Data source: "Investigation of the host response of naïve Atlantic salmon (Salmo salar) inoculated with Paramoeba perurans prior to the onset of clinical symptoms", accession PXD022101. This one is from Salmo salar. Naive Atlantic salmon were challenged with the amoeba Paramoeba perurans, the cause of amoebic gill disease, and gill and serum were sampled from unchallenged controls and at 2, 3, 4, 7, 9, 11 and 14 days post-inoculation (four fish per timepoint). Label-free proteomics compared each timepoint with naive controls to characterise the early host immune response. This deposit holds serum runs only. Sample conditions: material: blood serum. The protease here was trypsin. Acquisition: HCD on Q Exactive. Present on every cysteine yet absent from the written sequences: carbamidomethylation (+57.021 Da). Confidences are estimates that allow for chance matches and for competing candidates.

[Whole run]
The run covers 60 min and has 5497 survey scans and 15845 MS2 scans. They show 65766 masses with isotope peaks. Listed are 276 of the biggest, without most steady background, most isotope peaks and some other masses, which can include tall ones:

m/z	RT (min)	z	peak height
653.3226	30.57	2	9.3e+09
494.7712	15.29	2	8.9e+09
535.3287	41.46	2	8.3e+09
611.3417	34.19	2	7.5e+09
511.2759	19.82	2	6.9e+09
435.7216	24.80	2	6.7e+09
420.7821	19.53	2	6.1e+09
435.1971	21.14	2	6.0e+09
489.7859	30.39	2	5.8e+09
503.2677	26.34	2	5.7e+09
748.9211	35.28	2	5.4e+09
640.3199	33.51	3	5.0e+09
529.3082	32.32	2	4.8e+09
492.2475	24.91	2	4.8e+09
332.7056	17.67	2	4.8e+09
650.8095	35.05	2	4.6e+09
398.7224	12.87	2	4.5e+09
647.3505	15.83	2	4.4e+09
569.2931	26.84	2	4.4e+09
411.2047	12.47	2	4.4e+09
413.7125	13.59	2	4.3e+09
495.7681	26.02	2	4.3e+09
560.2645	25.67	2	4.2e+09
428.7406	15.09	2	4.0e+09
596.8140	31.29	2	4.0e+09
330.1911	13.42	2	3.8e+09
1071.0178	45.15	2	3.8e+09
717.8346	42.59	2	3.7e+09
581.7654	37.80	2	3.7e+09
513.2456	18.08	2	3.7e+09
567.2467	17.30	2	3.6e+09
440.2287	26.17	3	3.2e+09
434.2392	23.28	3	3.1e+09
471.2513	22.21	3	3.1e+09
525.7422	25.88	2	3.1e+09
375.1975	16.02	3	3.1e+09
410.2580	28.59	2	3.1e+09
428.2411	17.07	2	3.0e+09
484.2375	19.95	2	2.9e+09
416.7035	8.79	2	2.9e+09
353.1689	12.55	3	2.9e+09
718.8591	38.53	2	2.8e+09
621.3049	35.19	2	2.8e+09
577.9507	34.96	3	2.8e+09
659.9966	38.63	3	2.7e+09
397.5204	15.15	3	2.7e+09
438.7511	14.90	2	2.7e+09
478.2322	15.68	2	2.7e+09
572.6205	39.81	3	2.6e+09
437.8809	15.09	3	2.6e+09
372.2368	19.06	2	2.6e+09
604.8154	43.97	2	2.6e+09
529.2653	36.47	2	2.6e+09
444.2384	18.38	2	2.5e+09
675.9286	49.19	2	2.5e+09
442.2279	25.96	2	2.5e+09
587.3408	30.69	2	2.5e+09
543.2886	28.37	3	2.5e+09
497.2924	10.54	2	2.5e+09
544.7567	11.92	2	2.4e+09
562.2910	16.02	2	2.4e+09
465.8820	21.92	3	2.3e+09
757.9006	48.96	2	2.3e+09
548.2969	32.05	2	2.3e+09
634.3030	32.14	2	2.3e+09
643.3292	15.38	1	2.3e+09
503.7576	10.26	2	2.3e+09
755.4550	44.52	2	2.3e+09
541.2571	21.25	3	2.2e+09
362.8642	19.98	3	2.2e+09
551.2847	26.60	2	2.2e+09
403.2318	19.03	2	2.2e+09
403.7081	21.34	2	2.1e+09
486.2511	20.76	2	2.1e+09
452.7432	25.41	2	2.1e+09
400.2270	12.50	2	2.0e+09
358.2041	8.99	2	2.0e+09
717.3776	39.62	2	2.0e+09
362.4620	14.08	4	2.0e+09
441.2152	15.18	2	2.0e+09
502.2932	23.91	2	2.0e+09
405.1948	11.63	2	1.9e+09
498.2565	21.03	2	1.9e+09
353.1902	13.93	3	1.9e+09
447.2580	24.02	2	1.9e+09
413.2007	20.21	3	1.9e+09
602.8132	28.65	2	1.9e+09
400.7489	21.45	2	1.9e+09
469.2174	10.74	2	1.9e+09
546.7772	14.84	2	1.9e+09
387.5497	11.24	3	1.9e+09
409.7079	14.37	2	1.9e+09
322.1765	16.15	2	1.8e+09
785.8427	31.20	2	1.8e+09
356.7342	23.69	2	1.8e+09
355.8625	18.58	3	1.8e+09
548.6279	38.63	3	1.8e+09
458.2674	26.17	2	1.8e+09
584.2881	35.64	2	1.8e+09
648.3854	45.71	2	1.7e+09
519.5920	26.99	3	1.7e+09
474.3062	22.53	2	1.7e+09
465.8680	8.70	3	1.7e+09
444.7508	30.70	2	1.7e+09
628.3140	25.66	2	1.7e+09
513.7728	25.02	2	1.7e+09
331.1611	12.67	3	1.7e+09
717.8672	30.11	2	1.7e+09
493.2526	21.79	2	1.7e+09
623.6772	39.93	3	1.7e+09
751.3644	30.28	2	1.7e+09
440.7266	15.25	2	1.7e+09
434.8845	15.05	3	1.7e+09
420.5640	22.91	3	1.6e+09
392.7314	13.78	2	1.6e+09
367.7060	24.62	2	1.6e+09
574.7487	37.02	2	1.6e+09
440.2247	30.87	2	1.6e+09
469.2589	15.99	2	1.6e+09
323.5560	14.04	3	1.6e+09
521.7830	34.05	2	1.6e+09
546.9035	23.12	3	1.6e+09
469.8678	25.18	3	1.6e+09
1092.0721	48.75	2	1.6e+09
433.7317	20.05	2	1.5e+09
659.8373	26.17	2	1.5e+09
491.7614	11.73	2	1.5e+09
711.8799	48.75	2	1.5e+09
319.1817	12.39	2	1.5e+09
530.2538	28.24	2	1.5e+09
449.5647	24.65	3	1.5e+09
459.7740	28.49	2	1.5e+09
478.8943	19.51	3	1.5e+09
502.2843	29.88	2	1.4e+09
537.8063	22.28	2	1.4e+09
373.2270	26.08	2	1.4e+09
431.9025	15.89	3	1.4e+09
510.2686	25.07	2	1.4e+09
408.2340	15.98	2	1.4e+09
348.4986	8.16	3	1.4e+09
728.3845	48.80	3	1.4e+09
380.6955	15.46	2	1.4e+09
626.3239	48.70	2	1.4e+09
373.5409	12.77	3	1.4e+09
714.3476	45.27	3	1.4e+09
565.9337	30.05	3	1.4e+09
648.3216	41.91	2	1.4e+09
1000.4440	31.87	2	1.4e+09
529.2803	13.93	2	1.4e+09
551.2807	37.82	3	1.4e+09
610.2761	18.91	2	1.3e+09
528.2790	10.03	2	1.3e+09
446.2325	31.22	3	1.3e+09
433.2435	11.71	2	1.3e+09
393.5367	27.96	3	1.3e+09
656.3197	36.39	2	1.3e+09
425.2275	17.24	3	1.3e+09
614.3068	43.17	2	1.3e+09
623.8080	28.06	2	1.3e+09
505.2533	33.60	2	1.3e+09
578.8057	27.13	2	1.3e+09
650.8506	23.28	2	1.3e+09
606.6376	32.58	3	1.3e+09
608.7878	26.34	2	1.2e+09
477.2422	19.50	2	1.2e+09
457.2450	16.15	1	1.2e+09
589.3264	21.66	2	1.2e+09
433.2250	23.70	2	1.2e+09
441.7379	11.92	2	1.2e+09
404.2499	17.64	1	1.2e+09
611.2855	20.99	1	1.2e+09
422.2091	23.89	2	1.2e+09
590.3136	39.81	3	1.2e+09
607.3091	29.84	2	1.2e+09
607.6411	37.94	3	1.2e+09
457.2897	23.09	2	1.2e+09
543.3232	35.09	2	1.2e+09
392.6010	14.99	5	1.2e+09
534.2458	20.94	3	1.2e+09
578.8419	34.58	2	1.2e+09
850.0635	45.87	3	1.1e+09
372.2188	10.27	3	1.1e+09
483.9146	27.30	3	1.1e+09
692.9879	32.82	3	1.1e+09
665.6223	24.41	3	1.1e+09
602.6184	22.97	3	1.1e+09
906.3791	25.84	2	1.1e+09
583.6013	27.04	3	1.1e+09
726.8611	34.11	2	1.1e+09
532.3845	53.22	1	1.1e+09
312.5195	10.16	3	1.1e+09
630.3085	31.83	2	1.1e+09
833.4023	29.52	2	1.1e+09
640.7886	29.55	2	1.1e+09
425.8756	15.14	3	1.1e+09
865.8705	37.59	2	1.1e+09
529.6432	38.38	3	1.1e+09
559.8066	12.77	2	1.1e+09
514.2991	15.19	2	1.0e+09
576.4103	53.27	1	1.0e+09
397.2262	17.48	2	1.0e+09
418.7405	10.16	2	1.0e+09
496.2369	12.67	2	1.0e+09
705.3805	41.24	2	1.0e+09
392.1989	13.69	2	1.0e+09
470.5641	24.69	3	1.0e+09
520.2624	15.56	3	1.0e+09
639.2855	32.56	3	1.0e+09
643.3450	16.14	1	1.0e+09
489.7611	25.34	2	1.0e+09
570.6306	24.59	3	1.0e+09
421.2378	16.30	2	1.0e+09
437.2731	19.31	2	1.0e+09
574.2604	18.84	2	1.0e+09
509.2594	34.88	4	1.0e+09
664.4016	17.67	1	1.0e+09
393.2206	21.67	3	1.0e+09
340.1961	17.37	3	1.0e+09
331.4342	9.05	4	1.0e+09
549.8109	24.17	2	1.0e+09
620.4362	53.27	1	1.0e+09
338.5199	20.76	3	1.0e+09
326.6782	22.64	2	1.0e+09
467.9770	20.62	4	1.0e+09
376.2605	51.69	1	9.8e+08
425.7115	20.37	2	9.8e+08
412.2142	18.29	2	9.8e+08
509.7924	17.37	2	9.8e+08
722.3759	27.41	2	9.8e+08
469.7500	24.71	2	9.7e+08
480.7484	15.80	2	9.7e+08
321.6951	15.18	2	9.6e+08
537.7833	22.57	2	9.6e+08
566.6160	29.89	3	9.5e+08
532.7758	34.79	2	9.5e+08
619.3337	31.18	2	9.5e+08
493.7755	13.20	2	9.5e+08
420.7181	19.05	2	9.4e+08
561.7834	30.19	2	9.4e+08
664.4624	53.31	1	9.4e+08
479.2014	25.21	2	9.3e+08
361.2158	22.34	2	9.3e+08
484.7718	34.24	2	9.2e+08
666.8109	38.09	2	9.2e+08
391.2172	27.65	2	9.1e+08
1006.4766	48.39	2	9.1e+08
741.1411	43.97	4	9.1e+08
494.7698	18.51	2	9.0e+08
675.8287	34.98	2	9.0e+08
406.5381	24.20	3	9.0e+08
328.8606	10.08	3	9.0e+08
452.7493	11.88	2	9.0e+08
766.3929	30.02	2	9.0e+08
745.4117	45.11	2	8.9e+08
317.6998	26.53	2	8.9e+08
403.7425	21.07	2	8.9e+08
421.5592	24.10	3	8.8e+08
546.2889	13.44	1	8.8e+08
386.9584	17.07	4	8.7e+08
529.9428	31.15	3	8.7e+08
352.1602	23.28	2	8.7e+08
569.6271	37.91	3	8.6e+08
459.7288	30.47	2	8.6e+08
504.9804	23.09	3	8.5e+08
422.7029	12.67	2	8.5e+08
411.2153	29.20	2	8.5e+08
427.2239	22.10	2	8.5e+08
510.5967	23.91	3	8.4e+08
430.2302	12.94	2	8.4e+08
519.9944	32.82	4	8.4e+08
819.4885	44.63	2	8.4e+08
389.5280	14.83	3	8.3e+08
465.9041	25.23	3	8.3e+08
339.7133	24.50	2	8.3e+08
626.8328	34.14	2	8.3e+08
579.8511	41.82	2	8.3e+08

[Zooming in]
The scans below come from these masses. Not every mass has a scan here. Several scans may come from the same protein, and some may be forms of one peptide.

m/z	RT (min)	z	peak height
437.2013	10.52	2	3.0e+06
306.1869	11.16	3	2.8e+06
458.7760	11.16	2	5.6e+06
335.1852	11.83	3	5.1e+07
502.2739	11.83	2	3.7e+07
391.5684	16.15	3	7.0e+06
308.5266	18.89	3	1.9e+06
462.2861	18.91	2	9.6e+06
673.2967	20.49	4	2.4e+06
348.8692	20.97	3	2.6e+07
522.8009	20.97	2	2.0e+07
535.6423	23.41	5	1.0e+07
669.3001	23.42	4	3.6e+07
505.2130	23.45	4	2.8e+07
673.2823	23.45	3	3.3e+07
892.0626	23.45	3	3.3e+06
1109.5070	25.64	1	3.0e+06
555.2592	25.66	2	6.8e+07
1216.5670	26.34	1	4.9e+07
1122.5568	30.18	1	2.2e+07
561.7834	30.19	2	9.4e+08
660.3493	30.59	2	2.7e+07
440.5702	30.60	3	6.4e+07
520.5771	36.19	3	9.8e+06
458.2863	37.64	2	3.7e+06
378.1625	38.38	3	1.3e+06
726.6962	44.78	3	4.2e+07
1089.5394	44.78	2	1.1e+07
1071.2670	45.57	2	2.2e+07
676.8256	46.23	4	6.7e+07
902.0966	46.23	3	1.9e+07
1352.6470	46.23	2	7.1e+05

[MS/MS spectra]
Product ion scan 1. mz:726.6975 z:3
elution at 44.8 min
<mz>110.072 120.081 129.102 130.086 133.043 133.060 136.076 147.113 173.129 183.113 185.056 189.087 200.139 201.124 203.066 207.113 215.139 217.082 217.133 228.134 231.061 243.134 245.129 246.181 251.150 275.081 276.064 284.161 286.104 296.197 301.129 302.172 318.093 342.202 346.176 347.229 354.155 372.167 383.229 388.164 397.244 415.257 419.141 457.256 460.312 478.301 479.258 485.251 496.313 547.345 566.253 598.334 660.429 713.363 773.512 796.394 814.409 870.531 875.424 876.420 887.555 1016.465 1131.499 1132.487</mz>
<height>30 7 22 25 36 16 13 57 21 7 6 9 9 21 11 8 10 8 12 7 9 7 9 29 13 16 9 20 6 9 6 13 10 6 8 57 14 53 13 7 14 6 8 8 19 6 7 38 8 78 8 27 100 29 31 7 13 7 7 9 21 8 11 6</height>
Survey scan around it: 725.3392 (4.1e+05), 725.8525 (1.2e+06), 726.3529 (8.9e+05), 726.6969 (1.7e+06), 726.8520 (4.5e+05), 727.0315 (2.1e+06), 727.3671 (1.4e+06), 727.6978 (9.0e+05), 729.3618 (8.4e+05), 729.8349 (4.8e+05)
Annotation: y1 +K 147.11 | y2 +V 246.18 | y3 +T 347.23 | y4 +I 460.31 | y5 +S 547.35 | y6 +L 660.43 | y7 +L 773.51 | y8 +N 887.56 | b3 +AYH 372.17 | b4 +L 485.25 | b5 +L 598.33 | b6 +D 713.36 | b7 +T 814.41 | b9 +SD 1016.47 | b10 +D 1131.50 | b10++ 566.25 | y1-H2O 129.10 | y1-NH3 130.09 | y8-NH3 870.53 | b3-H2O 354.16 | b7-H2O 796.39 | a2 207.11 | a4 457.26 | internal-LS-CO 173.13 | internal-LS-H2O 183.11 | internal-SD-H2O 185.06 | internal-TS 189.09 | internal-NL-CO 200.14 | internal-LS 201.12 | internal-SD 203.07 | internal-IT 215.14 | internal-DT 217.08 | internal-NL 228.13 | internal-DD 231.06 | internal-HL 251.15 | internal-CN 275.08 | internal-DC 276.06 | internal-SIT-H2O 284.16 | internal-YH 301.13 | internal-SIT 302.17 | internal-SDD 318.09 | internal-LLD 342.20 | internal-CNL 388.16 | internal-LSIT 415.26 | internal-DTSD 419.14 | internal-HLLD 479.26 | Imm-H 110.07 | Imm-C(cam) 133.04 | Imm-Y 136.08
Leading candidate: AYHLLDTSDDCNLLSITVK
ID confidence: very high

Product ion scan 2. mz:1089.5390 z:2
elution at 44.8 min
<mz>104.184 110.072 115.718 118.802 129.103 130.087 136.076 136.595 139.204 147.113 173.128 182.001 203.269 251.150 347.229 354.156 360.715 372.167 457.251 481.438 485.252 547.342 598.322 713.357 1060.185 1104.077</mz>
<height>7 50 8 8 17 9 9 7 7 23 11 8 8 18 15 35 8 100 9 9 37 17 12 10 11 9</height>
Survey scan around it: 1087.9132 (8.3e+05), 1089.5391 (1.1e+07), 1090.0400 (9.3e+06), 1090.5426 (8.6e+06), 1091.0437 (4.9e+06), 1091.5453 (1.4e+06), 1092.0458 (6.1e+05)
Same neutral mass as scan 1, in a different charge state and at about the same time. Shared peaks include that scan's b3, b4, b6, y1, y3 and y5.
Annotation: y1 +K 147.11 | y3 +TV 347.23 | y5 +SI 547.34 | b3 +AYH 372.17 | b4 +L 485.25 | b6 +LD 713.36 | y1-H2O 129.10 | y1-NH3 130.09 | b3-H2O 354.16 | internal-HL 251.15 | Imm-H 110.07 | Imm-Y 136.08
Leading candidate: AYHLLDTSDDCNLLSITVK
ID confidence: high

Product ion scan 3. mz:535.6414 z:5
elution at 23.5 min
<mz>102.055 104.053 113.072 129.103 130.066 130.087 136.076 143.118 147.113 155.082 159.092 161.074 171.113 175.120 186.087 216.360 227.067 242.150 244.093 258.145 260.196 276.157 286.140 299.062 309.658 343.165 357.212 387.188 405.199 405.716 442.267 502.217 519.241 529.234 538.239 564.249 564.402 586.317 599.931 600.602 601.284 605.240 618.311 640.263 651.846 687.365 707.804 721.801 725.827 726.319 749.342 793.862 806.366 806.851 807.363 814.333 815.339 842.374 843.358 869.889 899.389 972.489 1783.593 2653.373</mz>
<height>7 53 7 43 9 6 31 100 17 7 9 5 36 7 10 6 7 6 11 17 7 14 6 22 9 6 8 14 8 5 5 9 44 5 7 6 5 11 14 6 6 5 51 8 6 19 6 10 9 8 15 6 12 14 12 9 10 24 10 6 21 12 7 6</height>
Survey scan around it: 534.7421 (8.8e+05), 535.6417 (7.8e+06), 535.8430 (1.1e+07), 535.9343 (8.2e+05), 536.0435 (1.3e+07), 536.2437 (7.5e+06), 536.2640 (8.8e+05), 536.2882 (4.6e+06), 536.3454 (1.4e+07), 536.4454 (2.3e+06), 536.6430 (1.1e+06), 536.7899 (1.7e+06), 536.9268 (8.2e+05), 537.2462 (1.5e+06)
Annotation: y1 +K 147.11 | y2 +E 276.16 | y3 +E 405.20 | y4 +N 519.24 | y5 +V 618.31 | y5++ 309.66 | y6 +M 749.34 | y7 +G 806.37 | b2 +GL 171.11 | b3 +A 242.15 | b14++ 806.85 | b14+++ 538.24 | b15++ +A 842.37 | b16++ +N 899.39 | b16+++ 599.93 | b23+++ 843.36 | y1-H2O 129.10 | y1-NH3 130.09 | y2-H2O 258.15 | y2-NH3++ 130.07 | y3-H2O 387.19 | y4-NH3 502.22 | y5-NH3 601.28 | y13-H2O++ 725.83 | y13-NH3++ 726.32 | a2 143.12 | internal-AN 186.09 | internal-NE 244.09 | Imm-E 102.06 | Imm-M 104.05 | Imm-Y 136.08 | Imm-W 159.09
Leading candidate: GLATEGKDHCHGWYANAGMVNEEK
ID confidence: very high

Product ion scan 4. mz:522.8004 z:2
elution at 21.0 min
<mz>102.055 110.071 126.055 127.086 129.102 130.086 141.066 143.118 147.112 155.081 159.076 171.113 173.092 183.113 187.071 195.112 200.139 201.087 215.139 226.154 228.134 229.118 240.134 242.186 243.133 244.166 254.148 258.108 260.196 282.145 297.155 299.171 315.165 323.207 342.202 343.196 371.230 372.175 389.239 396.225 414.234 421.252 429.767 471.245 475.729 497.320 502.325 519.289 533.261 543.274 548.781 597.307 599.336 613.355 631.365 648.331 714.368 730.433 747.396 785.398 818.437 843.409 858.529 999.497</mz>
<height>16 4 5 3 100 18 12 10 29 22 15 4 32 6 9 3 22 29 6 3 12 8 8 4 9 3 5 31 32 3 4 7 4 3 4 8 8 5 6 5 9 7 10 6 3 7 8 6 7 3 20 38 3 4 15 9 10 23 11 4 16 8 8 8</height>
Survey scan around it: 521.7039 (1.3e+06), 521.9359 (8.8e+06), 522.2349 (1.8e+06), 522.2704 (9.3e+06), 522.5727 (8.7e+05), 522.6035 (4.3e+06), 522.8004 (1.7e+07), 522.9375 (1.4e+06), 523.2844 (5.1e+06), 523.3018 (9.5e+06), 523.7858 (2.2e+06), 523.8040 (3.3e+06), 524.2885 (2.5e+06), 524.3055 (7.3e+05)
Annotation: y1 +K 147.11 | y2 +L 260.20 | y3 +E 389.24 | y4 +I 502.33 | y5 +E 631.37 | y6 +V 730.43 | y7 +K 858.53 | y7++ 429.77 | b2 +GE 187.07 | b3 +K 315.17 | b4 +V 414.23 | b5 +E 543.27 | b7 +IE 785.40 | y1-H2O 129.10 | y1-NH3 130.09 | y2-H2O 242.19 | y3-H2O 371.23 | y5-H2O 613.36 | y7-NH3++ 421.25 | b3-H2O 297.16 | b4-H2O 396.23 | a2 159.08 | internal-VEI 342.20 | internal-EIE 372.18 | internal-VEIE 471.25 | Imm-E 102.06
Leading candidate: GEKVEIELK
ID confidence: very high
Apparently also in the isolation window: AEGLPPGVEGCPRPK (3+), giving b2 201.09 | y2 244.17 | b3 258.11 | y4 497.32 | y6 714.37 | y7 843.41 | y9 999.50

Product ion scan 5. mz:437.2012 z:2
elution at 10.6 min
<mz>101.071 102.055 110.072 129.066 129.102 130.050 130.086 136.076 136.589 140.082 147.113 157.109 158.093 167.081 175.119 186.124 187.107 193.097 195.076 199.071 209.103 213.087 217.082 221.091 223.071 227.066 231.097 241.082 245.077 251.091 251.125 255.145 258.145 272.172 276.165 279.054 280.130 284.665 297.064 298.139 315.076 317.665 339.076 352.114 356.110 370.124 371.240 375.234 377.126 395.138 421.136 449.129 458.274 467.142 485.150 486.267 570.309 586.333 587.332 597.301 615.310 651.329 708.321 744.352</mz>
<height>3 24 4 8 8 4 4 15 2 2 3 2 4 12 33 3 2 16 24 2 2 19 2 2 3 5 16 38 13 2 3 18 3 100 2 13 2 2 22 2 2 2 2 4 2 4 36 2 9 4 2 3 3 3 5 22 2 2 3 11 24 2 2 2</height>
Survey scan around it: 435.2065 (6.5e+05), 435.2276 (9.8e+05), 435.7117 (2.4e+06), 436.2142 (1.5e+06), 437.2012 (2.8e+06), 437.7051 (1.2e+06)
Annotation: y1 +R 175.12 | y2 +P 272.17 | y3 +V 371.24 | y4 +D 486.27 | y5 +E 615.31 | y6 +E 744.35 | y1-H2O 157.11 | y1-NH3 158.09 | y2-NH3 255.15 | y5-H2O 597.30 | b2-H2O 241.08 | b3-H2O 370.12 | b4-H2O 485.15 | a1 102.06 | a2 231.10 | internal-ED-CO 217.08 | internal-ED-H2O 227.07 | internal-ED 245.08
Leading candidate: EEEDVPR
ID confidence: very high

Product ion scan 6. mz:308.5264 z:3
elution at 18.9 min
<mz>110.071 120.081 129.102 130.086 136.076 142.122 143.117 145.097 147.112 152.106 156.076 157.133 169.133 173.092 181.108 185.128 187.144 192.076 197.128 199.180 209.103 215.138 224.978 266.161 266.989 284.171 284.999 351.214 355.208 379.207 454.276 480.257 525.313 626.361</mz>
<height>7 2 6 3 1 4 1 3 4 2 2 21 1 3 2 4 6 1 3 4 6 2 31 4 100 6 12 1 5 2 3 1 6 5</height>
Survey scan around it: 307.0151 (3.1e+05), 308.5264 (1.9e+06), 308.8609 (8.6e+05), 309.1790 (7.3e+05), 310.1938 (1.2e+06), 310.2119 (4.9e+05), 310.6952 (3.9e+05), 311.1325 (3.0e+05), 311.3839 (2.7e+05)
Annotation: y1 +K 147.11 | y2 +H 284.17 | y3 +A 355.21 | y4 +V 454.28 | y5 +A 525.31 | y6 +T 626.36 | b2 +AL 185.13 | y1-H2O 129.10 | y1-NH3 130.09 | y2-H2O 266.16 | a2 157.13 | internal-AVAH 379.21 | Imm-H 110.07
Leading candidate: ALLTAVAHK
ID confidence: very high

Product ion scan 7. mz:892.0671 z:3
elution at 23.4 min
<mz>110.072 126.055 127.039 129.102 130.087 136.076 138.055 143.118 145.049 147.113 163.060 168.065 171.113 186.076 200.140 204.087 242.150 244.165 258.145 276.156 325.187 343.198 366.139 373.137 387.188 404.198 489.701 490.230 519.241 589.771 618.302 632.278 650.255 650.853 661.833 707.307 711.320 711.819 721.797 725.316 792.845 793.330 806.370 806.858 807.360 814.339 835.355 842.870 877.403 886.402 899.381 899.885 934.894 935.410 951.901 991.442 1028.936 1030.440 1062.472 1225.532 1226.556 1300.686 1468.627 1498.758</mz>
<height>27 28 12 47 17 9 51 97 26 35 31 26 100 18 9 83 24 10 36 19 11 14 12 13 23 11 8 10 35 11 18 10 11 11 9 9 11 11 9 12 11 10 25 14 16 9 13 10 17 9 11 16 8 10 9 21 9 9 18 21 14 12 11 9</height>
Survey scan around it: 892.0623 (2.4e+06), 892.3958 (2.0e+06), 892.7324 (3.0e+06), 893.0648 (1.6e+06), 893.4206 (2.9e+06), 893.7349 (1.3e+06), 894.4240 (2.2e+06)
Same neutral mass as scan 3, in a different charge state and at about the same time. Shared peaks include scan 3's b3, b14++, b16++, y1, y2, y4, y5 and y7.
Annotation: y1 +K 147.11 | y2 +E 276.16 | y4 +NE 519.24 | y5 +V 618.30 | y7 +GM 806.37 | y8 +A 877.40 | y9 +N 991.44 | y10 +A 1062.47 | y11 +Y 1225.53 | y13 +GW 1468.63 | y16++ +HCH 951.90 | y22+++ 835.36 | b2 +GL 171.11 | b3 +A 242.15 | b4 +T 343.20 | b12++ 632.28 | b13++ +W 725.32 | b14++ +Y 806.86 | b16++ +AN 899.38 | b17++ +A 934.89 | b19++ +GM 1028.94 | y1-H2O 129.10 | y1-NH3 130.09 | y2-H2O 258.15 | y3-H2O 387.19 | b4-H2O 325.19 | a2 143.12 | prec-NH3+++ 886.40 | internal-NEE 373.14 | Imm-H 110.07 | Imm-Y 136.08 | b14++ isotope 807.36 | b16++ isotope 899.89
Leading candidate: GLATEGKDHCHGWYANAGMVNEEK
ID confidence: very high

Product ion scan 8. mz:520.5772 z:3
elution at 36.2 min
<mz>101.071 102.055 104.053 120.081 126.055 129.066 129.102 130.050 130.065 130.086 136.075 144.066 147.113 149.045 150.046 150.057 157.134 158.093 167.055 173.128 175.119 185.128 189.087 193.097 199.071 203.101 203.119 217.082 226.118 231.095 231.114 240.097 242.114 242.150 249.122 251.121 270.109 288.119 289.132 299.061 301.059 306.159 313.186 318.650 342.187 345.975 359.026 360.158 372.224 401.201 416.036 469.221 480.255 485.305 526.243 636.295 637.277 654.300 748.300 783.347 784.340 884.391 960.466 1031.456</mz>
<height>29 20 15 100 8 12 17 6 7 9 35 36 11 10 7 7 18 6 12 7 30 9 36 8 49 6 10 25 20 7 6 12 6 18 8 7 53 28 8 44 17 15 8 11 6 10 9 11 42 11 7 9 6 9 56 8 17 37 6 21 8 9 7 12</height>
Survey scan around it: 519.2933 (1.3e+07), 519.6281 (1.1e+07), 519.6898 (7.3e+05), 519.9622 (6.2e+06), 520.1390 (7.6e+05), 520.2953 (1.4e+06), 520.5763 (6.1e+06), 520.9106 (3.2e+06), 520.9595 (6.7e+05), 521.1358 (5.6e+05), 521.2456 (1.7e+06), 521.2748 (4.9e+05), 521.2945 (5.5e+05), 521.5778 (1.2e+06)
Annotation: y1 +R 175.12 | y2 +M 306.16 | y3 +Y 469.22 | y4 +G 526.24 | y5 +Q 654.30 | y6 +E 783.35 | y7 +T 884.39 | y8 +F 1031.46 | b2 +DT 217.08 | b3 +A 288.12 | b4 +L 401.20 | y1-NH3 158.09 | y2-NH3 289.13 | y5-NH3 637.28 | b2-H2O 199.07 | b3-H2O 270.11 | a2 189.09 | internal-AL-CO 157.13 | internal-AL 185.13 | internal-TE-CO 203.10 | internal-TE 231.10 | internal-FT-H2O 231.11 | internal-LQ 242.15 | internal-FT 249.12 | internal-ALQ 313.19 | Imm-Q 101.07 | Imm-E 102.06 | Imm-M 104.05 | Imm-F 120.08 | Imm-Y 136.08
Leading candidate: DTALQFTEQGYMR
ID confidence: very high

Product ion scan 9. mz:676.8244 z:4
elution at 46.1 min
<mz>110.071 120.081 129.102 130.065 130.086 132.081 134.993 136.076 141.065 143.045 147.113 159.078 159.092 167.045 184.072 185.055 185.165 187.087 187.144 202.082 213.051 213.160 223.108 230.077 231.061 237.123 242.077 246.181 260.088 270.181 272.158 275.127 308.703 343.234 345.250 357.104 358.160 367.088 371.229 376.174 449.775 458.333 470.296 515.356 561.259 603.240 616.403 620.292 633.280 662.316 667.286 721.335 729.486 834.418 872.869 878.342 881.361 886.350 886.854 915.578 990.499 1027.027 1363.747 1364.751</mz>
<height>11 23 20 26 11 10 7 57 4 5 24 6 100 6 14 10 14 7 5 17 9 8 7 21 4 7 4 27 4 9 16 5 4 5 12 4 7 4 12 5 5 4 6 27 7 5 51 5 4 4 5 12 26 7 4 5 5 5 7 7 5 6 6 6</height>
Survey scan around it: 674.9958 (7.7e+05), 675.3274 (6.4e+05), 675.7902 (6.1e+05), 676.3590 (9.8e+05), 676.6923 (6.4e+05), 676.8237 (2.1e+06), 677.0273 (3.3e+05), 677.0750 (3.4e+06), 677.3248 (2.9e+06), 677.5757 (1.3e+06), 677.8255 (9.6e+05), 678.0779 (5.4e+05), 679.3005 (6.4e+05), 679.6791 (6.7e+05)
Annotation: y1 +K 147.11 | y2 +V 246.18 | y3 +V 345.25 | y4 +L 458.33 | y5 +G 515.36 | y6 +T 616.40 | y6++ 308.70 | y7 +L 729.49 | y18++ 1027.03 | b2 +ND 230.08 | y1-H2O 129.10 | y1-NH3 130.09 | y8-NH3++ 449.78 | b2-NH3 213.05 | b16-H2O++ 886.35 | b16-NH3++ 886.85 | a2 202.08 | internal-TG-H2O 141.07 | internal-TG 159.08 | internal-LV-CO 185.17 | internal-LV 213.16 | internal-DD 231.06 | internal-DGS-H2O 242.08 | internal-DGS 260.09 | internal-GLV 270.18 | internal-LTG 272.16 | internal-HH 275.13 | internal-THH-H2O 358.16 | internal-TGLV 371.23 | internal-THH 376.17 | Imm-H 110.07 | Imm-Y 136.08 | Imm-W 159.09
Leading candidate: NDDGSYGAWTHHPTSYWLTGLVVK
ID confidence: high

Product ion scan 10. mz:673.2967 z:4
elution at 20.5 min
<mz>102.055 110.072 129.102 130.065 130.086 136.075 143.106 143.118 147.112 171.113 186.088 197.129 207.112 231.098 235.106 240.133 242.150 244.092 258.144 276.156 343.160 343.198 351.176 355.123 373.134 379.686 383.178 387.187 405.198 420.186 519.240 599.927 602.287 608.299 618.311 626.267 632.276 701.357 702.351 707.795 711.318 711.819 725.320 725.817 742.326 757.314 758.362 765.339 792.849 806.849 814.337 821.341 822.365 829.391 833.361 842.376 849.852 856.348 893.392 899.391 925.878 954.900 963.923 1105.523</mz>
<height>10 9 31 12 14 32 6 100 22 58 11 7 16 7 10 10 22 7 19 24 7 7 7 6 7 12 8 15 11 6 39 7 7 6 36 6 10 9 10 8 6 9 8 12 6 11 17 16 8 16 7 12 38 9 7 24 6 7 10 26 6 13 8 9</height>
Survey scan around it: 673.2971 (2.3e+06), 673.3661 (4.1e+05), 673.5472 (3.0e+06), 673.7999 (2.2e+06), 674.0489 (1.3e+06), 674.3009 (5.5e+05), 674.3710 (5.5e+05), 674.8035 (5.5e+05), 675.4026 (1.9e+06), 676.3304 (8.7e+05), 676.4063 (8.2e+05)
Compared with scan 7, the neutral mass is about 15.98 Da heavier. Recurring here: scan 7's b12++, b13++, b14++, b16++, y1, y2, y4 and y5. Shifted by that mass: scan 7's y7 to 822.37, y8 to 893.39.
Annotation: y1 +K 147.11 | y2 +E 276.16 | y3 +E 405.20 | y4 +N 519.24 | y5 +V 618.31 | y6 +M[+15.9949] 765.34 | y6++ 383.18 | y7 +G 822.37 | y8 +A 893.39 | b2 +GL 171.11 | b3 +A 242.15 | b4 +T 343.20 | b12++ 632.28 | b13++ +W 725.32 | b14++ +Y 806.85 | b15++ +A 842.38 | b16++ +N 899.39 | b16+++ 599.93 | y1-H2O 129.10 | y1-NH3 130.09 | y2-H2O 258.14 | y3-H2O 387.19 | y6-CH4SO++ 351.18 | y7-CH4SO 758.36 | b15-H2O++ 833.36 | b18-NH3++ 954.90 | a2 143.12 | internal-AN 186.09 | internal-YA-CO 207.11 | internal-TE 231.10 | internal-YA 235.11 | internal-NE 244.09 | internal-VNE 343.16 | internal-NEE-H2O 355.12 | internal-NEE 373.13 | internal-YANA 420.19 | Imm-E 102.06 | Imm-H 110.07 | Imm-Y 136.08 | b13++ isotope 725.82
Leading candidate: GLATEGKDHCHGWYANAGM[+15.9949]VNEEK
ID confidence: very high

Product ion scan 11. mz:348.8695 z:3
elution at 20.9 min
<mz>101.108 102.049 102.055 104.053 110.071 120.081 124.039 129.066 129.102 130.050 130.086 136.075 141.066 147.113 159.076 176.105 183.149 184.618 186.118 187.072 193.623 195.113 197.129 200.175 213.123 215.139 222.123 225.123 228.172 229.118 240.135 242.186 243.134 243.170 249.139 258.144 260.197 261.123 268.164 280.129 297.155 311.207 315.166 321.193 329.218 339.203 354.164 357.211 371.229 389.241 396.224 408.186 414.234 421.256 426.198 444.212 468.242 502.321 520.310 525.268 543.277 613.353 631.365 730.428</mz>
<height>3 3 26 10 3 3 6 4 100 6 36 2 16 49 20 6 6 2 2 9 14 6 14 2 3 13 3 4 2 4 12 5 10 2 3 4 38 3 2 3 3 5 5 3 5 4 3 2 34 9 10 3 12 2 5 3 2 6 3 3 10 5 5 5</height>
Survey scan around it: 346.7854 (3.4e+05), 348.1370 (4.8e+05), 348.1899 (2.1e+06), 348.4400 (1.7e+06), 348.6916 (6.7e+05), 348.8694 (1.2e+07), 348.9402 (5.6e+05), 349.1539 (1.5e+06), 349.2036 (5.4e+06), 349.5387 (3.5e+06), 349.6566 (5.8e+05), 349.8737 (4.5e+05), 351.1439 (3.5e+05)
Same neutral mass as scan 4, at another charge and at about the same time. Recurring here: that scan's b4, b5, y1, y2, y3, y4, y5 and y6.
Annotation: y1 +K 147.11 | y2 +L 260.20 | y3 +E 389.24 | y4 +I 502.32 | y5 +E 631.37 | y6 +V 730.43 | b2 +GE 187.07 | b3 +K 315.17 | b4 +V 414.23 | b5 +E 543.28 | y1-H2O 129.10 | y1-NH3 130.09 | y2-H2O 242.19 | y2-NH3 243.17 | y3-H2O 371.23 | y3-H2O++ 186.12 | y5-H2O 613.35 | y6-NH3++ 357.21 | y7-NH3++ 421.26 | b3-H2O 297.16 | b4-H2O 396.22 | b5-H2O 525.27 | a2 159.08 | internal-KV-CO 200.18 | internal-EI-CO 215.14 | internal-EI-H2O 225.12 | internal-KV 228.17 | internal-VE 229.12 | internal-EK-H2O 240.14 | internal-EI 243.13 | internal-EK 258.14 | Imm-K 101.11 | Imm-E 102.06
Leading candidate: GEKVEIELK
ID confidence: very high

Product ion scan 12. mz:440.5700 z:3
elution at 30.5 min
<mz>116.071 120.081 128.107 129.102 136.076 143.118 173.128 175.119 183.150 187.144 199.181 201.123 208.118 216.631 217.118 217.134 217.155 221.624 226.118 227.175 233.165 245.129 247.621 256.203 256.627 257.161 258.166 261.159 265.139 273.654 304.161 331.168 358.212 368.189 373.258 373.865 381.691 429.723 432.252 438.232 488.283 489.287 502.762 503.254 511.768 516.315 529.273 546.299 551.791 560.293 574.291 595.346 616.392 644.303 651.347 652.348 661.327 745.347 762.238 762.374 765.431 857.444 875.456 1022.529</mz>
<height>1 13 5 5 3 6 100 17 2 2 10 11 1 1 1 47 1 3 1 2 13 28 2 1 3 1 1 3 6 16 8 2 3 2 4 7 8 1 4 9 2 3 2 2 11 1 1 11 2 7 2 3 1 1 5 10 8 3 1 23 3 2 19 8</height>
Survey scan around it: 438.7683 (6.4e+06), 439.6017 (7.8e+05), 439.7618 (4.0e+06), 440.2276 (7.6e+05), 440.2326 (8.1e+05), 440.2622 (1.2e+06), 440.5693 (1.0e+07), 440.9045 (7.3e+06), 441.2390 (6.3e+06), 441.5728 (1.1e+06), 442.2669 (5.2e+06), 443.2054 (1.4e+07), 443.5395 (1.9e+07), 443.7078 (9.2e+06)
Annotation: y1 +R 175.12 | y2 +E 304.16 | y3 +K 432.25 | y3++ 216.63 | y4 +N 546.30 | y4++ 273.65 | y5 +D 661.33 | y5++ 331.17 | y6 +T 762.37 | y6++ 381.69 | y7 +L 875.46 | y7++ 438.23 | y8 +F 1022.53 | y8++ 511.77 | y9++ +P 560.29 | y9+++ 373.87 | b2 +SL 201.12 | y3-NH3++ 208.12 | y4-NH3 529.27 | y4-NH3++ 265.14 | y5-NH3 644.30 | y6-NH3 745.35 | y7-H2O 857.44 | y7-NH3++ 429.72 | y8-H2O++ 502.76 | y8-NH3++ 503.25 | a2 173.13 | internal-PF-CO 217.13 | internal-FL-CO 233.17 | internal-PF 245.13 | internal-FL 261.16 | internal-LPF 358.21 | internal-PFLTD 574.29 | Imm-F 120.08
Leading candidate: SLPFLTDNKER
ID confidence: very high

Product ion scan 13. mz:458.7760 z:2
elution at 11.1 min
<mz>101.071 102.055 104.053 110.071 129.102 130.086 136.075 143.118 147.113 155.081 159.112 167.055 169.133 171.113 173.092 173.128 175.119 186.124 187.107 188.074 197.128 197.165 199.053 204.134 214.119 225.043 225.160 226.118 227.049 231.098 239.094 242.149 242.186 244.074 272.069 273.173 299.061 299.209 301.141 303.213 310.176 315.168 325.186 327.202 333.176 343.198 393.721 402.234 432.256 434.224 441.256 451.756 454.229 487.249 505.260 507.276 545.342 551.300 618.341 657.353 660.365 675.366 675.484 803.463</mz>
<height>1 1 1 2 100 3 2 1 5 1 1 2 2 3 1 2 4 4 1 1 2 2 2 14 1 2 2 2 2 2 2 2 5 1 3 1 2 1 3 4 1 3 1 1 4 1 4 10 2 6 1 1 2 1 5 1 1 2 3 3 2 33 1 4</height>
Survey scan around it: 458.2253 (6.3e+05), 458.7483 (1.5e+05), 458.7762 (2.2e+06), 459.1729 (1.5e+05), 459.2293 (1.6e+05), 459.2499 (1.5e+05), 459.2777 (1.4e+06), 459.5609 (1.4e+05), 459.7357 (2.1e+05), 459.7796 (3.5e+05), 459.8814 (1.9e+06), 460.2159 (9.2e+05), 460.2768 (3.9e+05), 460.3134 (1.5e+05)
Annotation: y1 +K 147.11 | y2 +G 204.13 | y3 +E 333.18 | y4 +T 434.22 | y5 +A 505.26 | y6 +L 618.34 | y7 +G 675.37 | y8 +K 803.46 | y8++ 402.23 | b2 +LK 242.19 | b3 +G 299.21 | y1-H2O 129.10 | y1-NH3 130.09 | y2-H2O 186.12 | y2-NH3 187.11 | y3-H2O 315.17 | y5-H2O 487.25 | y7-H2O 657.35 | y8-NH3++ 393.72 | b2-NH3 225.16 | internal-GLA 242.15 | internal-GLAT 343.20 | Imm-E 102.06
Leading candidate: LKGLATEGK
ID confidence: very high

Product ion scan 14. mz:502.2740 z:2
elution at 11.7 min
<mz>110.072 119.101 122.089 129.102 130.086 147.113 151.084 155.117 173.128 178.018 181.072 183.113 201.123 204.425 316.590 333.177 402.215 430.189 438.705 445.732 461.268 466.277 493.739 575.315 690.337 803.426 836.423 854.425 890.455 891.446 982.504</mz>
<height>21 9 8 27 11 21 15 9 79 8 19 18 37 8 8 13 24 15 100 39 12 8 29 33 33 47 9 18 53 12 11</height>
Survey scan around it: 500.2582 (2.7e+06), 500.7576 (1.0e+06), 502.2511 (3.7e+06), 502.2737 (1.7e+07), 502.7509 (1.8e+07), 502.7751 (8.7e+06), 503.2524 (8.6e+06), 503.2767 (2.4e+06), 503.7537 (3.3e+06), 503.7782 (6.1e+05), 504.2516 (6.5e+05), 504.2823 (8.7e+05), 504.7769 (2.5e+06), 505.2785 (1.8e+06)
Annotation: y1 +K 147.11 | y3 +GE 333.18 | y4 +K 461.27 | y5 +N 575.32 | y6 +D 690.34 | y7 +L 803.43 | y7++ 402.22 | y8 +S 890.46 | y8++ 445.73 | b2 +LS 201.12 | y1-H2O 129.10 | y1-NH3 130.09 | b2-H2O 183.11 | a2 173.13
Leading candidate: LSLDNKGEK
ID confidence: very high

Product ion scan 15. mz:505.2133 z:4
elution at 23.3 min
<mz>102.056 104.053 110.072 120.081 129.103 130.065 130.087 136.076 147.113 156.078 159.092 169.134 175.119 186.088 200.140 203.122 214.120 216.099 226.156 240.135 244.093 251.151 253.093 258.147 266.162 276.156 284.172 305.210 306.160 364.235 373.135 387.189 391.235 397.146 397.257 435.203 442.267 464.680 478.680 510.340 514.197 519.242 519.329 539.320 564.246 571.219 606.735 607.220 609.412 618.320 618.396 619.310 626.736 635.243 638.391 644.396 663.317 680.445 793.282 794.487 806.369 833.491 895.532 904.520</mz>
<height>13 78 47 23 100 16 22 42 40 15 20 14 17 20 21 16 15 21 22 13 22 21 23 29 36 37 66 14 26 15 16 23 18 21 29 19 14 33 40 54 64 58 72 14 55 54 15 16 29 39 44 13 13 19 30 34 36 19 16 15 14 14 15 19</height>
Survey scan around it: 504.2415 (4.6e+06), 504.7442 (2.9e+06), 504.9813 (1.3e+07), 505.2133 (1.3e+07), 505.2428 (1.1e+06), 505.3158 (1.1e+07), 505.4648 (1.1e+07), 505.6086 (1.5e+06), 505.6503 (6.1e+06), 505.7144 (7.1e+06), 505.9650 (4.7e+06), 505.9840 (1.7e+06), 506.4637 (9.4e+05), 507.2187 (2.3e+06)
Against scan 3, the neutral mass is about 656.35 Da lighter. Recurring here: that scan's y1, y2, y4 and y7. Shifted by that mass, divided by the ion's charge: scan 3's b14++ to 478.68 (b7++ here), b15++ to 514.20 (b8++ here), b16++ to 571.22 (b9++ here).
Annotation: y1 +K 147.11 | y2 +E 276.16 | y4 +NE 519.24 | y7 +GMV 806.37 | b2 +DH 253.09 | b6 793.28 | b6++ 397.15 | b7++ +Y 478.68 | b8++ +A 514.20 | b9++ +N 571.22 | b10++ +A 606.74 | b11++ +G 635.24 | y1-H2O 129.10 | y1-NH3 130.09 | y2-H2O 258.15 | y3-H2O 387.19 | b11-NH3++ 626.74 | internal-NEE 373.14 | Imm-E 102.06 | Imm-M 104.05 | Imm-H 110.07 | Imm-Y 136.08 | Imm-W 159.09
Leading candidate: DHCHGWYANAGMVNEEK
ID confidence: very high
Apparently also in the isolation window: KPPPVVTNAVIIHK (3+), giving b2 226.16 | y2 284.17 | y3 397.26 | y4 510.34 | b5 519.33 | y5 609.41 | b6 618.40 | y6 680.45 | y7 794.49 | b8 833.49 | y8 895.53 | b9 904.52

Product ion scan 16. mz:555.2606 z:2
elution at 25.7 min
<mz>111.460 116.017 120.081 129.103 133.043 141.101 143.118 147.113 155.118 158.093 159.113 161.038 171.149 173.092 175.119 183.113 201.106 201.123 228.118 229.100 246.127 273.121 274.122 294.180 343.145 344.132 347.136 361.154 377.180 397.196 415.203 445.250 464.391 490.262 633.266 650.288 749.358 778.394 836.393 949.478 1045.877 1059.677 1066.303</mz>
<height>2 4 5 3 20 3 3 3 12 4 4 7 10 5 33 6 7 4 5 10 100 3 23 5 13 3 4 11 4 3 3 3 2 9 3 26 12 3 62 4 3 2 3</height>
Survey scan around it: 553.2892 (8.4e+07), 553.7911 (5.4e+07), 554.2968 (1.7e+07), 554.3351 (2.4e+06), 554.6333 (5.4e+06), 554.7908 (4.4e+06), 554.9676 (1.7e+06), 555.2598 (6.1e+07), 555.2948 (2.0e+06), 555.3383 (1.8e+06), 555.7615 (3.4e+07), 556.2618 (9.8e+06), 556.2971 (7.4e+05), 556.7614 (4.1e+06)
Annotation: y1 +R 175.12 | y3 +SD 377.18 | y4 +L 490.26 | y5 +C 650.29 | y6 +V 749.36 | y7 +S 836.39 | y8 +L 949.48 | b2 +CL 274.12 | b3 +S 361.15 | y1-NH3 158.09 | y2-NH3 273.12 | y5-NH3 633.27 | b3-H2O 343.15 | a1 133.04 | a2 246.13 | internal-LS-H2O 183.11 | internal-LS 201.12 | internal-SVC 347.14
Leading candidate: CLSVCLSDR
ID confidence: high

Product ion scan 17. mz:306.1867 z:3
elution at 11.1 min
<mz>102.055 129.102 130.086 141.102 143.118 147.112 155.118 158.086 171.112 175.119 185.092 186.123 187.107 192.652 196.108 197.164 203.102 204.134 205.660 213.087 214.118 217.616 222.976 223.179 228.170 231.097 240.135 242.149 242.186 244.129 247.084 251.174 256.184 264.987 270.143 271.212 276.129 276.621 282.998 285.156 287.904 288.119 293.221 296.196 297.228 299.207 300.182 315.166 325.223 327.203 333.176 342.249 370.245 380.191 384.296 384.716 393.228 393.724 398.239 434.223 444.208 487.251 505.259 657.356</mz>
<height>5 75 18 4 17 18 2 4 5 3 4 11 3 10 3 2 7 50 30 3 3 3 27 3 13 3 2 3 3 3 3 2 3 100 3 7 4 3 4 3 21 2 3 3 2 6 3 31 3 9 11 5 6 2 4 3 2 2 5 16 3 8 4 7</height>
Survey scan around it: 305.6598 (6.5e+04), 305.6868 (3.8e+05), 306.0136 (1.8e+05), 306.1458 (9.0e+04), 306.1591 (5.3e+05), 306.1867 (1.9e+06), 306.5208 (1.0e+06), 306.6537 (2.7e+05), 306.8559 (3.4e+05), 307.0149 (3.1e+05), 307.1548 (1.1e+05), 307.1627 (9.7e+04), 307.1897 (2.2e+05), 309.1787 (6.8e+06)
The same neutral mass as scan 13, at another charge and at about the same time. Recurring here: scan 13's b2, b3, y1, y2, y3, y4 and y5.
Annotation: y1 +K 147.11 | y2 +G 204.13 | y3 +E 333.18 | y4 +T 434.22 | y4++ 217.62 | y5 +A 505.26 | b2 +LK 242.19 | b3 +G 299.21 | y1-H2O 129.10 | y1-NH3 130.09 | y2-H2O 186.12 | y2-NH3 187.11 | y3-H2O 315.17 | y3-H2O++ 158.09 | y5-H2O 487.25 | y5-H2O++ 244.13 | y7-H2O 657.36 | y8-H2O++ 393.23 | y8-NH3++ 393.72 | b3-H2O++ 141.10 | a3 271.21 | prec-H2O+++ 300.18 | internal-GLA 242.15 | internal-TEG 288.12 | internal-KGLA 370.25 | Imm-E 102.06
Leading candidate: LKGLATEGK
ID confidence: very high

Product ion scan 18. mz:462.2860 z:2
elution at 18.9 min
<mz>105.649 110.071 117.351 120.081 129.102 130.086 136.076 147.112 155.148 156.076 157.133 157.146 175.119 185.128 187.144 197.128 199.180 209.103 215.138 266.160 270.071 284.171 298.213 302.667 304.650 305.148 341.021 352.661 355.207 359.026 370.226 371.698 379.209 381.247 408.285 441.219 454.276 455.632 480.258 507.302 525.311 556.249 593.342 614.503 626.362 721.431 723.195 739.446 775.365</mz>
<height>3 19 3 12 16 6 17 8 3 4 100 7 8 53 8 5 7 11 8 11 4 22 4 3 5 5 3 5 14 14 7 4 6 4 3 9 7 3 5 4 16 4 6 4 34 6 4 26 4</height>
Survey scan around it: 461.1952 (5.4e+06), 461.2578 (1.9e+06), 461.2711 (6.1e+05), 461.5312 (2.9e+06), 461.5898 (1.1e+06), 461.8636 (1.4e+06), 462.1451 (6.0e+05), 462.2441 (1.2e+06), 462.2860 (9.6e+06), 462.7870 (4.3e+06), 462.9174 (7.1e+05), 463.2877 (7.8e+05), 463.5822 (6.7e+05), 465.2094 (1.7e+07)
The same neutral mass as scan 6, at another charge and at about the same time. Shared peaks include that scan's b2, y1, y2, y3, y4, y5 and y6.
Annotation: y1 +K 147.11 | y2 +H 284.17 | y3 +A 355.21 | y4 +V 454.28 | y5 +A 525.31 | y6 +T 626.36 | y7 +L 739.45 | y7++ 370.23 | b2 +AL 185.13 | b3 +L 298.21 | y1-H2O 129.10 | y1-NH3 130.09 | y2-H2O 266.16 | y7-H2O 721.43 | b4-H2O 381.25 | a2 157.13 | internal-LT-CO 187.14 | internal-LT-H2O 197.13 | internal-AH 209.10 | internal-LT 215.14 | internal-AVAH 379.21 | Imm-H 110.07
Leading candidate: ALLTAVAHK
ID confidence: very high

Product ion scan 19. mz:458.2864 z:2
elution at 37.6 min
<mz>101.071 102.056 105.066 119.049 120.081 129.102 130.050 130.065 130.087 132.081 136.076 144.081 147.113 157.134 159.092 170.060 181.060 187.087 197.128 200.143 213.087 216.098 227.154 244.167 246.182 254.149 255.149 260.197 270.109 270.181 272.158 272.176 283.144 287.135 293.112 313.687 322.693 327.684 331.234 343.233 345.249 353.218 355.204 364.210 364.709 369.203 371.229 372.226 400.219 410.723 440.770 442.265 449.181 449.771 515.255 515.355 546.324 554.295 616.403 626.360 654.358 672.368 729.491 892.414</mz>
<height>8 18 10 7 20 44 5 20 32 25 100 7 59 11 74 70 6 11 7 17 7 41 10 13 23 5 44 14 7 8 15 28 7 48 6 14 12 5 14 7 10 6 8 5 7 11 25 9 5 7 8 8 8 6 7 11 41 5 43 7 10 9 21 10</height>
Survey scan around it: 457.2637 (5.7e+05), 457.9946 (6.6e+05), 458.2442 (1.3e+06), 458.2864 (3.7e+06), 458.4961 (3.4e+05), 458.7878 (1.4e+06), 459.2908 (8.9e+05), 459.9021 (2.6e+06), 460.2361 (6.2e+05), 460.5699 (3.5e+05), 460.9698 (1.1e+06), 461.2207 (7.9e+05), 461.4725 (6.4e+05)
Relative to scan 9, this peptide measures about 1788.71 Da lighter. Shared peaks include scan 9's y1, y2, y3, y5, y6 and y7.
Annotation: y1 +K 147.11 | y2 +V 246.18 | y3 +V 345.25 | y5 +GL 515.36 | y6 +T 616.40 | y7 +L 729.49 | y1-H2O 129.10 | y1-NH3 130.09 | a2 272.18 | prec-NH3++ 449.77 | internal-LTG-H2O 254.15 | internal-GLV 270.18 | internal-LTG 272.16 | internal-TGLV 371.23 | Imm-W 159.09
Leading candidate: WLTGLVVK
ID confidence: very high

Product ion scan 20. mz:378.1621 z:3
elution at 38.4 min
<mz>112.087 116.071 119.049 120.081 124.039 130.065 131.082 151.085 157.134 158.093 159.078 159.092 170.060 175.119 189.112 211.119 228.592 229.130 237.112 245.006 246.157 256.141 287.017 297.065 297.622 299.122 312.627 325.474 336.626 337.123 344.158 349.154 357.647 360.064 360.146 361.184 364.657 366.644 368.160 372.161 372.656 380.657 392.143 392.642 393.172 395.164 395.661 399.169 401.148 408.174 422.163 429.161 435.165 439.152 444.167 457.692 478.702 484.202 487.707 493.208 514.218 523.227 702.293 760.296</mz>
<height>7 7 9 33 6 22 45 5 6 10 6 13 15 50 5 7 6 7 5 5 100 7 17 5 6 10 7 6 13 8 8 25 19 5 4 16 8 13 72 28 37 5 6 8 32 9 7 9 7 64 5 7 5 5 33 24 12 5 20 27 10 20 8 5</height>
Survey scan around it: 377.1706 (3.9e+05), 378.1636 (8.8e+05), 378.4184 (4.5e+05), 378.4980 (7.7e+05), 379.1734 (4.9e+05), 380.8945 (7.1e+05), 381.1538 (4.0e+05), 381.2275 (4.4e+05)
Annotation: y1 +R 175.12 | y2 +A 246.16 | y3 +D 361.18 | y7++ 487.71 | y7+++ 325.47 | y8++ +A 523.23 | y8+++ 349.15 | b2 +SA 159.08 | b4 +IE[+37.9469] 439.15 | y1-NH3 158.09 | y2-NH3 229.13 | y3-NH3 344.16 | y6-H2O++ 422.16 | y7-H2O++ 478.70 | y8-H2O++ 514.22 | a2 131.08 | prec-H2O+++ 372.16 | Imm-R-NH3 112.09 | Imm-F 120.08 | Imm-W 159.09
Leading candidate: SAIEWFDAR, carrying a calcium ion in place of two protons (+37.947 Da) at an undetermined site
ID confidence: high

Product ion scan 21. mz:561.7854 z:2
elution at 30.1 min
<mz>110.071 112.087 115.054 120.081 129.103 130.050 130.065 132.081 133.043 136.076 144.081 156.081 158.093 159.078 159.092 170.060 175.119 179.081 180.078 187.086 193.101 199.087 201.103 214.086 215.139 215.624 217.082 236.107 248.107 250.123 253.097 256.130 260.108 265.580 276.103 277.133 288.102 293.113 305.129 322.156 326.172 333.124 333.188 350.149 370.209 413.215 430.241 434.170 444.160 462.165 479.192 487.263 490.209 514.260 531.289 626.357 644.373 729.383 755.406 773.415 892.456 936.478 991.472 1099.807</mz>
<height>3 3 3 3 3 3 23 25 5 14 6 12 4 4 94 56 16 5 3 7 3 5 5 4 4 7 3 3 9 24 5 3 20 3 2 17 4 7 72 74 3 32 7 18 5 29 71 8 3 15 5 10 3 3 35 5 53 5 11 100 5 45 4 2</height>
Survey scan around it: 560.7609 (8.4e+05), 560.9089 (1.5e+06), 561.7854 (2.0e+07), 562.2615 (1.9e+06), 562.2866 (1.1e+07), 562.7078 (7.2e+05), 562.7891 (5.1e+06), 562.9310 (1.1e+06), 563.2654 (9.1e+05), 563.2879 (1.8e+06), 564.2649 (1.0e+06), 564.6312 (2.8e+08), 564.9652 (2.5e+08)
Annotation: y1 +R 175.12 | y3 +GT 333.19 | y4 +P 430.24 | y4++ 215.62 | y5 +T 531.29 | y6 +L 644.37 | y7 +E 773.42 | y8 +Y 936.48 | b2 +WY 350.15 | b3 +E 479.19 | y1-NH3 158.09 | y4-NH3 413.22 | y5-NH3 514.26 | y6-H2O 626.36 | y7-H2O 755.41 | a2 322.16 | internal-LT 215.14 | internal-TPG 256.13 | internal-YE 293.11 | Imm-R-NH3 112.09 | Imm-Y 136.08 | Imm-W 159.09
Leading candidate: WYELTPGTR
ID confidence: high

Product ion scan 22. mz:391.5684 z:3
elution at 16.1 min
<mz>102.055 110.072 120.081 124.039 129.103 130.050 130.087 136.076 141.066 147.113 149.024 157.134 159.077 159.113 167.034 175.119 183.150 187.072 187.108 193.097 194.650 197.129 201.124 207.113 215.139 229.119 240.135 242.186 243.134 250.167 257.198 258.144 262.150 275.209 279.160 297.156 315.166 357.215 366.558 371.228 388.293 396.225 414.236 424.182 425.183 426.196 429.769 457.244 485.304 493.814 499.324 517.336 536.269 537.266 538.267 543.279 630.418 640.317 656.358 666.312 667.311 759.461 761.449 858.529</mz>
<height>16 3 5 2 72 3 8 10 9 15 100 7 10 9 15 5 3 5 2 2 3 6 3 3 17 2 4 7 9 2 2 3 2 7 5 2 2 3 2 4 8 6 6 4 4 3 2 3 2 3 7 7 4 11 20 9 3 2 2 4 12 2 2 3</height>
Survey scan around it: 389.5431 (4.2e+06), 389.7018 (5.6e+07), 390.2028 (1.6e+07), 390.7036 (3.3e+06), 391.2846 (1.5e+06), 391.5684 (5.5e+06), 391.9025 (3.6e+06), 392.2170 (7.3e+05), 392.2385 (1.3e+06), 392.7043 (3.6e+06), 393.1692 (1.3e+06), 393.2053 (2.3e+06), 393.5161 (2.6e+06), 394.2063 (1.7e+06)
Relative to scan 11, this peptide measures about 128.10 Da heavier. Shared peaks include scan 11's b2, b3, b4, b5 and y1. Shifted by that mass: that scan's y2 to 388.29 (y3 here), y3 to 517.34 (y4 here), y4 to 630.42 (y5 here), y5 to 759.46 (y6 here), y6 to 858.53 (y7 here).
Annotation: y1 +K 147.11 | y2 +K 275.21 | y3 +L 388.29 | y3++ 194.65 | y4 +E 517.34 | y5 +I 630.42 | y6 +E 759.46 | y7 +V 858.53 | y7++ 429.77 | y8++ +K 493.81 | b2 +GE 187.07 | b3 +K 315.17 | b4 +V 414.24 | b5 +E 543.28 | b6 +I 656.36 | y1-H2O 129.10 | y1-NH3 130.09 | y2-H2O 257.20 | y4-H2O 499.32 | y4-H2O++ 250.17 | y6-H2O++ 371.23 | y8-NH3++ 485.30 | b3-H2O 297.16 | b4-H2O 396.23 | a2 159.08 | internal-EKV 357.22 | Imm-E 102.06
Leading candidate: GEKVEIELKK
ID confidence: very high

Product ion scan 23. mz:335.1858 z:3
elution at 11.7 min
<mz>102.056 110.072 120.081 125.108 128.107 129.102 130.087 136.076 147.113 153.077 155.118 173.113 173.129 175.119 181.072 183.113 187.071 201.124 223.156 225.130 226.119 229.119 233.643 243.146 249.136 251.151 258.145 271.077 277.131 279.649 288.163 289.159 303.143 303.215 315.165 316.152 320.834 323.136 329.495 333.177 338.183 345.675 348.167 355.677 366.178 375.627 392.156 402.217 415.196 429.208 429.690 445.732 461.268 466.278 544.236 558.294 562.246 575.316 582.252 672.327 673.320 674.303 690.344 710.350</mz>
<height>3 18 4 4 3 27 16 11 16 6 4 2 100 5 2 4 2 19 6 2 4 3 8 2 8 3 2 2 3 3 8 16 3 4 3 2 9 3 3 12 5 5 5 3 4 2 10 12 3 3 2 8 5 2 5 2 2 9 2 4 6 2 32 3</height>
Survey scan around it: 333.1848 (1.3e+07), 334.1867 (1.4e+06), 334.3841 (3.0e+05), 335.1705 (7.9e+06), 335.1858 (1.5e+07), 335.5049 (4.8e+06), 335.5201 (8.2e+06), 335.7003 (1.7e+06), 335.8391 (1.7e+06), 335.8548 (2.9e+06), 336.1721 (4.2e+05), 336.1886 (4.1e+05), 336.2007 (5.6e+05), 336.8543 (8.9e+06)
Same neutral mass as scan 14, in a different charge state and at about the same time. Recurring here: that scan's b2, y1, y3, y4, y5, y6, y7++ and y8++.
Annotation: y1 +K 147.11 | y3 +GE 333.18 | y4 +K 461.27 | y5 +N 575.32 | y5++ 288.16 | y6 +D 690.34 | y6++ 345.68 | y7++ +L 402.22 | y8++ +S 445.73 | b2 +LS 201.12 | y1-H2O 129.10 | y1-NH3 130.09 | y2-H2O 258.15 | y3-H2O 315.17 | y3-NH3 316.15 | y5-NH3 558.29 | y5-NH3++ 279.65 | y6-H2O 672.33 | y6-NH3 673.32 | b2-H2O 183.11 | a2 173.13 | internal-GE 187.07 | internal-LD 229.12 | internal-NK 243.15 | internal-DNKG 415.20 | internal-NKGE 429.21 | Imm-E 102.06
Leading candidate: LSLDNKGEK
ID confidence: very high

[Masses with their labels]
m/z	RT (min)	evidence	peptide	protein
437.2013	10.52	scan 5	EEEDVPR	Complement C4 (A0ABM3EVL7)
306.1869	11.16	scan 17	LKGLATEGK	Complement C4 (A0ABM3EVL7)
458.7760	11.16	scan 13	LKGLATEGK	Complement C4 (A0ABM3EVL7)
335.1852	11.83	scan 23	LSLDNKGEK	Complement C4 (A0ABM3EVL7)
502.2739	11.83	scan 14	LSLDNKGEK	Complement C4 (A0ABM3EVL7)
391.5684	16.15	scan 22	GEKVEIELKK	Complement C4 (A0ABM3EVL7)
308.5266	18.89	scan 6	ALLTAVAHK	Complement C4 (A0ABM3EVL7)
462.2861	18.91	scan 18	ALLTAVAHK	Complement C4 (A0ABM3EVL7)
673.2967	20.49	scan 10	GLATEGKDHCHGWYANAGM[+15.9949]VNEEK	Complement C4 (A0ABM3EVL7)
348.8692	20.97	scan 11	GEKVEIELK	Complement C4 (A0ABM3EVL7)
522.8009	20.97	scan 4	GEKVEIELK	Complement C4 (A0ABM3EVL7)
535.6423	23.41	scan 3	GLATEGKDHCHGWYANAGMVNEEK	Complement C4 (A0ABM3EVL7)
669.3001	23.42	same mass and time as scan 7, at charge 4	GLATEGKDHCHGWYANAGMVNEEK	Complement C4 (A0ABM3EVL7)
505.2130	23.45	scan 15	DHCHGWYANAGMVNEEK	Complement C4 (A0ABM3EVL7)
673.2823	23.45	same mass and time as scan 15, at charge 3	DHCHGWYANAGMVNEEK	Complement C4 (A0ABM3EVL7)
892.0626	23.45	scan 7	GLATEGKDHCHGWYANAGMVNEEK	Complement C4 (A0ABM3EVL7)
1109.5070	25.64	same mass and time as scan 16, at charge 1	CLSVCLSDR	Complement C4 (A0ABM3EVL7)
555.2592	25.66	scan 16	CLSVCLSDR	Complement C4 (A0ABM3EVL7)
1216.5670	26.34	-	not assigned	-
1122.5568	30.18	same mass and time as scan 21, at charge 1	WYELTPGTR	Complement C4 (A0ABM3EVL7)
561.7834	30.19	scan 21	WYELTPGTR	Complement C4 (A0ABM3EVL7)
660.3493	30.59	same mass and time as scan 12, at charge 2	SLPFLTDNKER	Complement C4 (A0ABM3EVL7)
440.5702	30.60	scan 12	SLPFLTDNKER	Complement C4 (A0ABM3EVL7)
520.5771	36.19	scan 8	DTALQFTEQGYMR	Complement C4 (A0ABM3EVL7)
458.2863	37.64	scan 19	WLTGLVVK	Complement C4 (A0ABM3EVL7)
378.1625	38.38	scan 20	SAIEWFDAR with a calcium ion in place of two protons (+37.947 Da); the site is not settled	Complement C4 (A0ABM3EVL7)
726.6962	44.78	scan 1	AYHLLDTSDDCNLLSITVK	Complement C4 (A0ABM3EVL7)
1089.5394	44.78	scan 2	AYHLLDTSDDCNLLSITVK	Complement C4 (A0ABM3EVL7)
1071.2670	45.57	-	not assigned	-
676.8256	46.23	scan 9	NDDGSYGAWTHHPTSYWLTGLVVK	Complement C4 (A0ABM3EVL7)
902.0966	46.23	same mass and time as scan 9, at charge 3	NDDGSYGAWTHHPTSYWLTGLVVK	Complement C4 (A0ABM3EVL7)
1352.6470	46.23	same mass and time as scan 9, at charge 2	NDDGSYGAWTHHPTSYWLTGLVVK	Complement C4 (A0ABM3EVL7)

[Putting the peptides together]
- Scans 1, 2, 3, 4, 5, 6, 7, 8, 9, 10, 11, 12, 13, 14, 15, 16, 17, 18, 19, 20, 21, 22 and 23: 16 peptides of Complement C4 (LOC106573398, A0ABM3EVL7). These scans cover residues 1023-1044, 1050-1073, 1153-1163, 1196-1204, 1214-1239, 1257-1265, 1330-1345, 1369-1387 and 1416-1431 of its 1724 residues.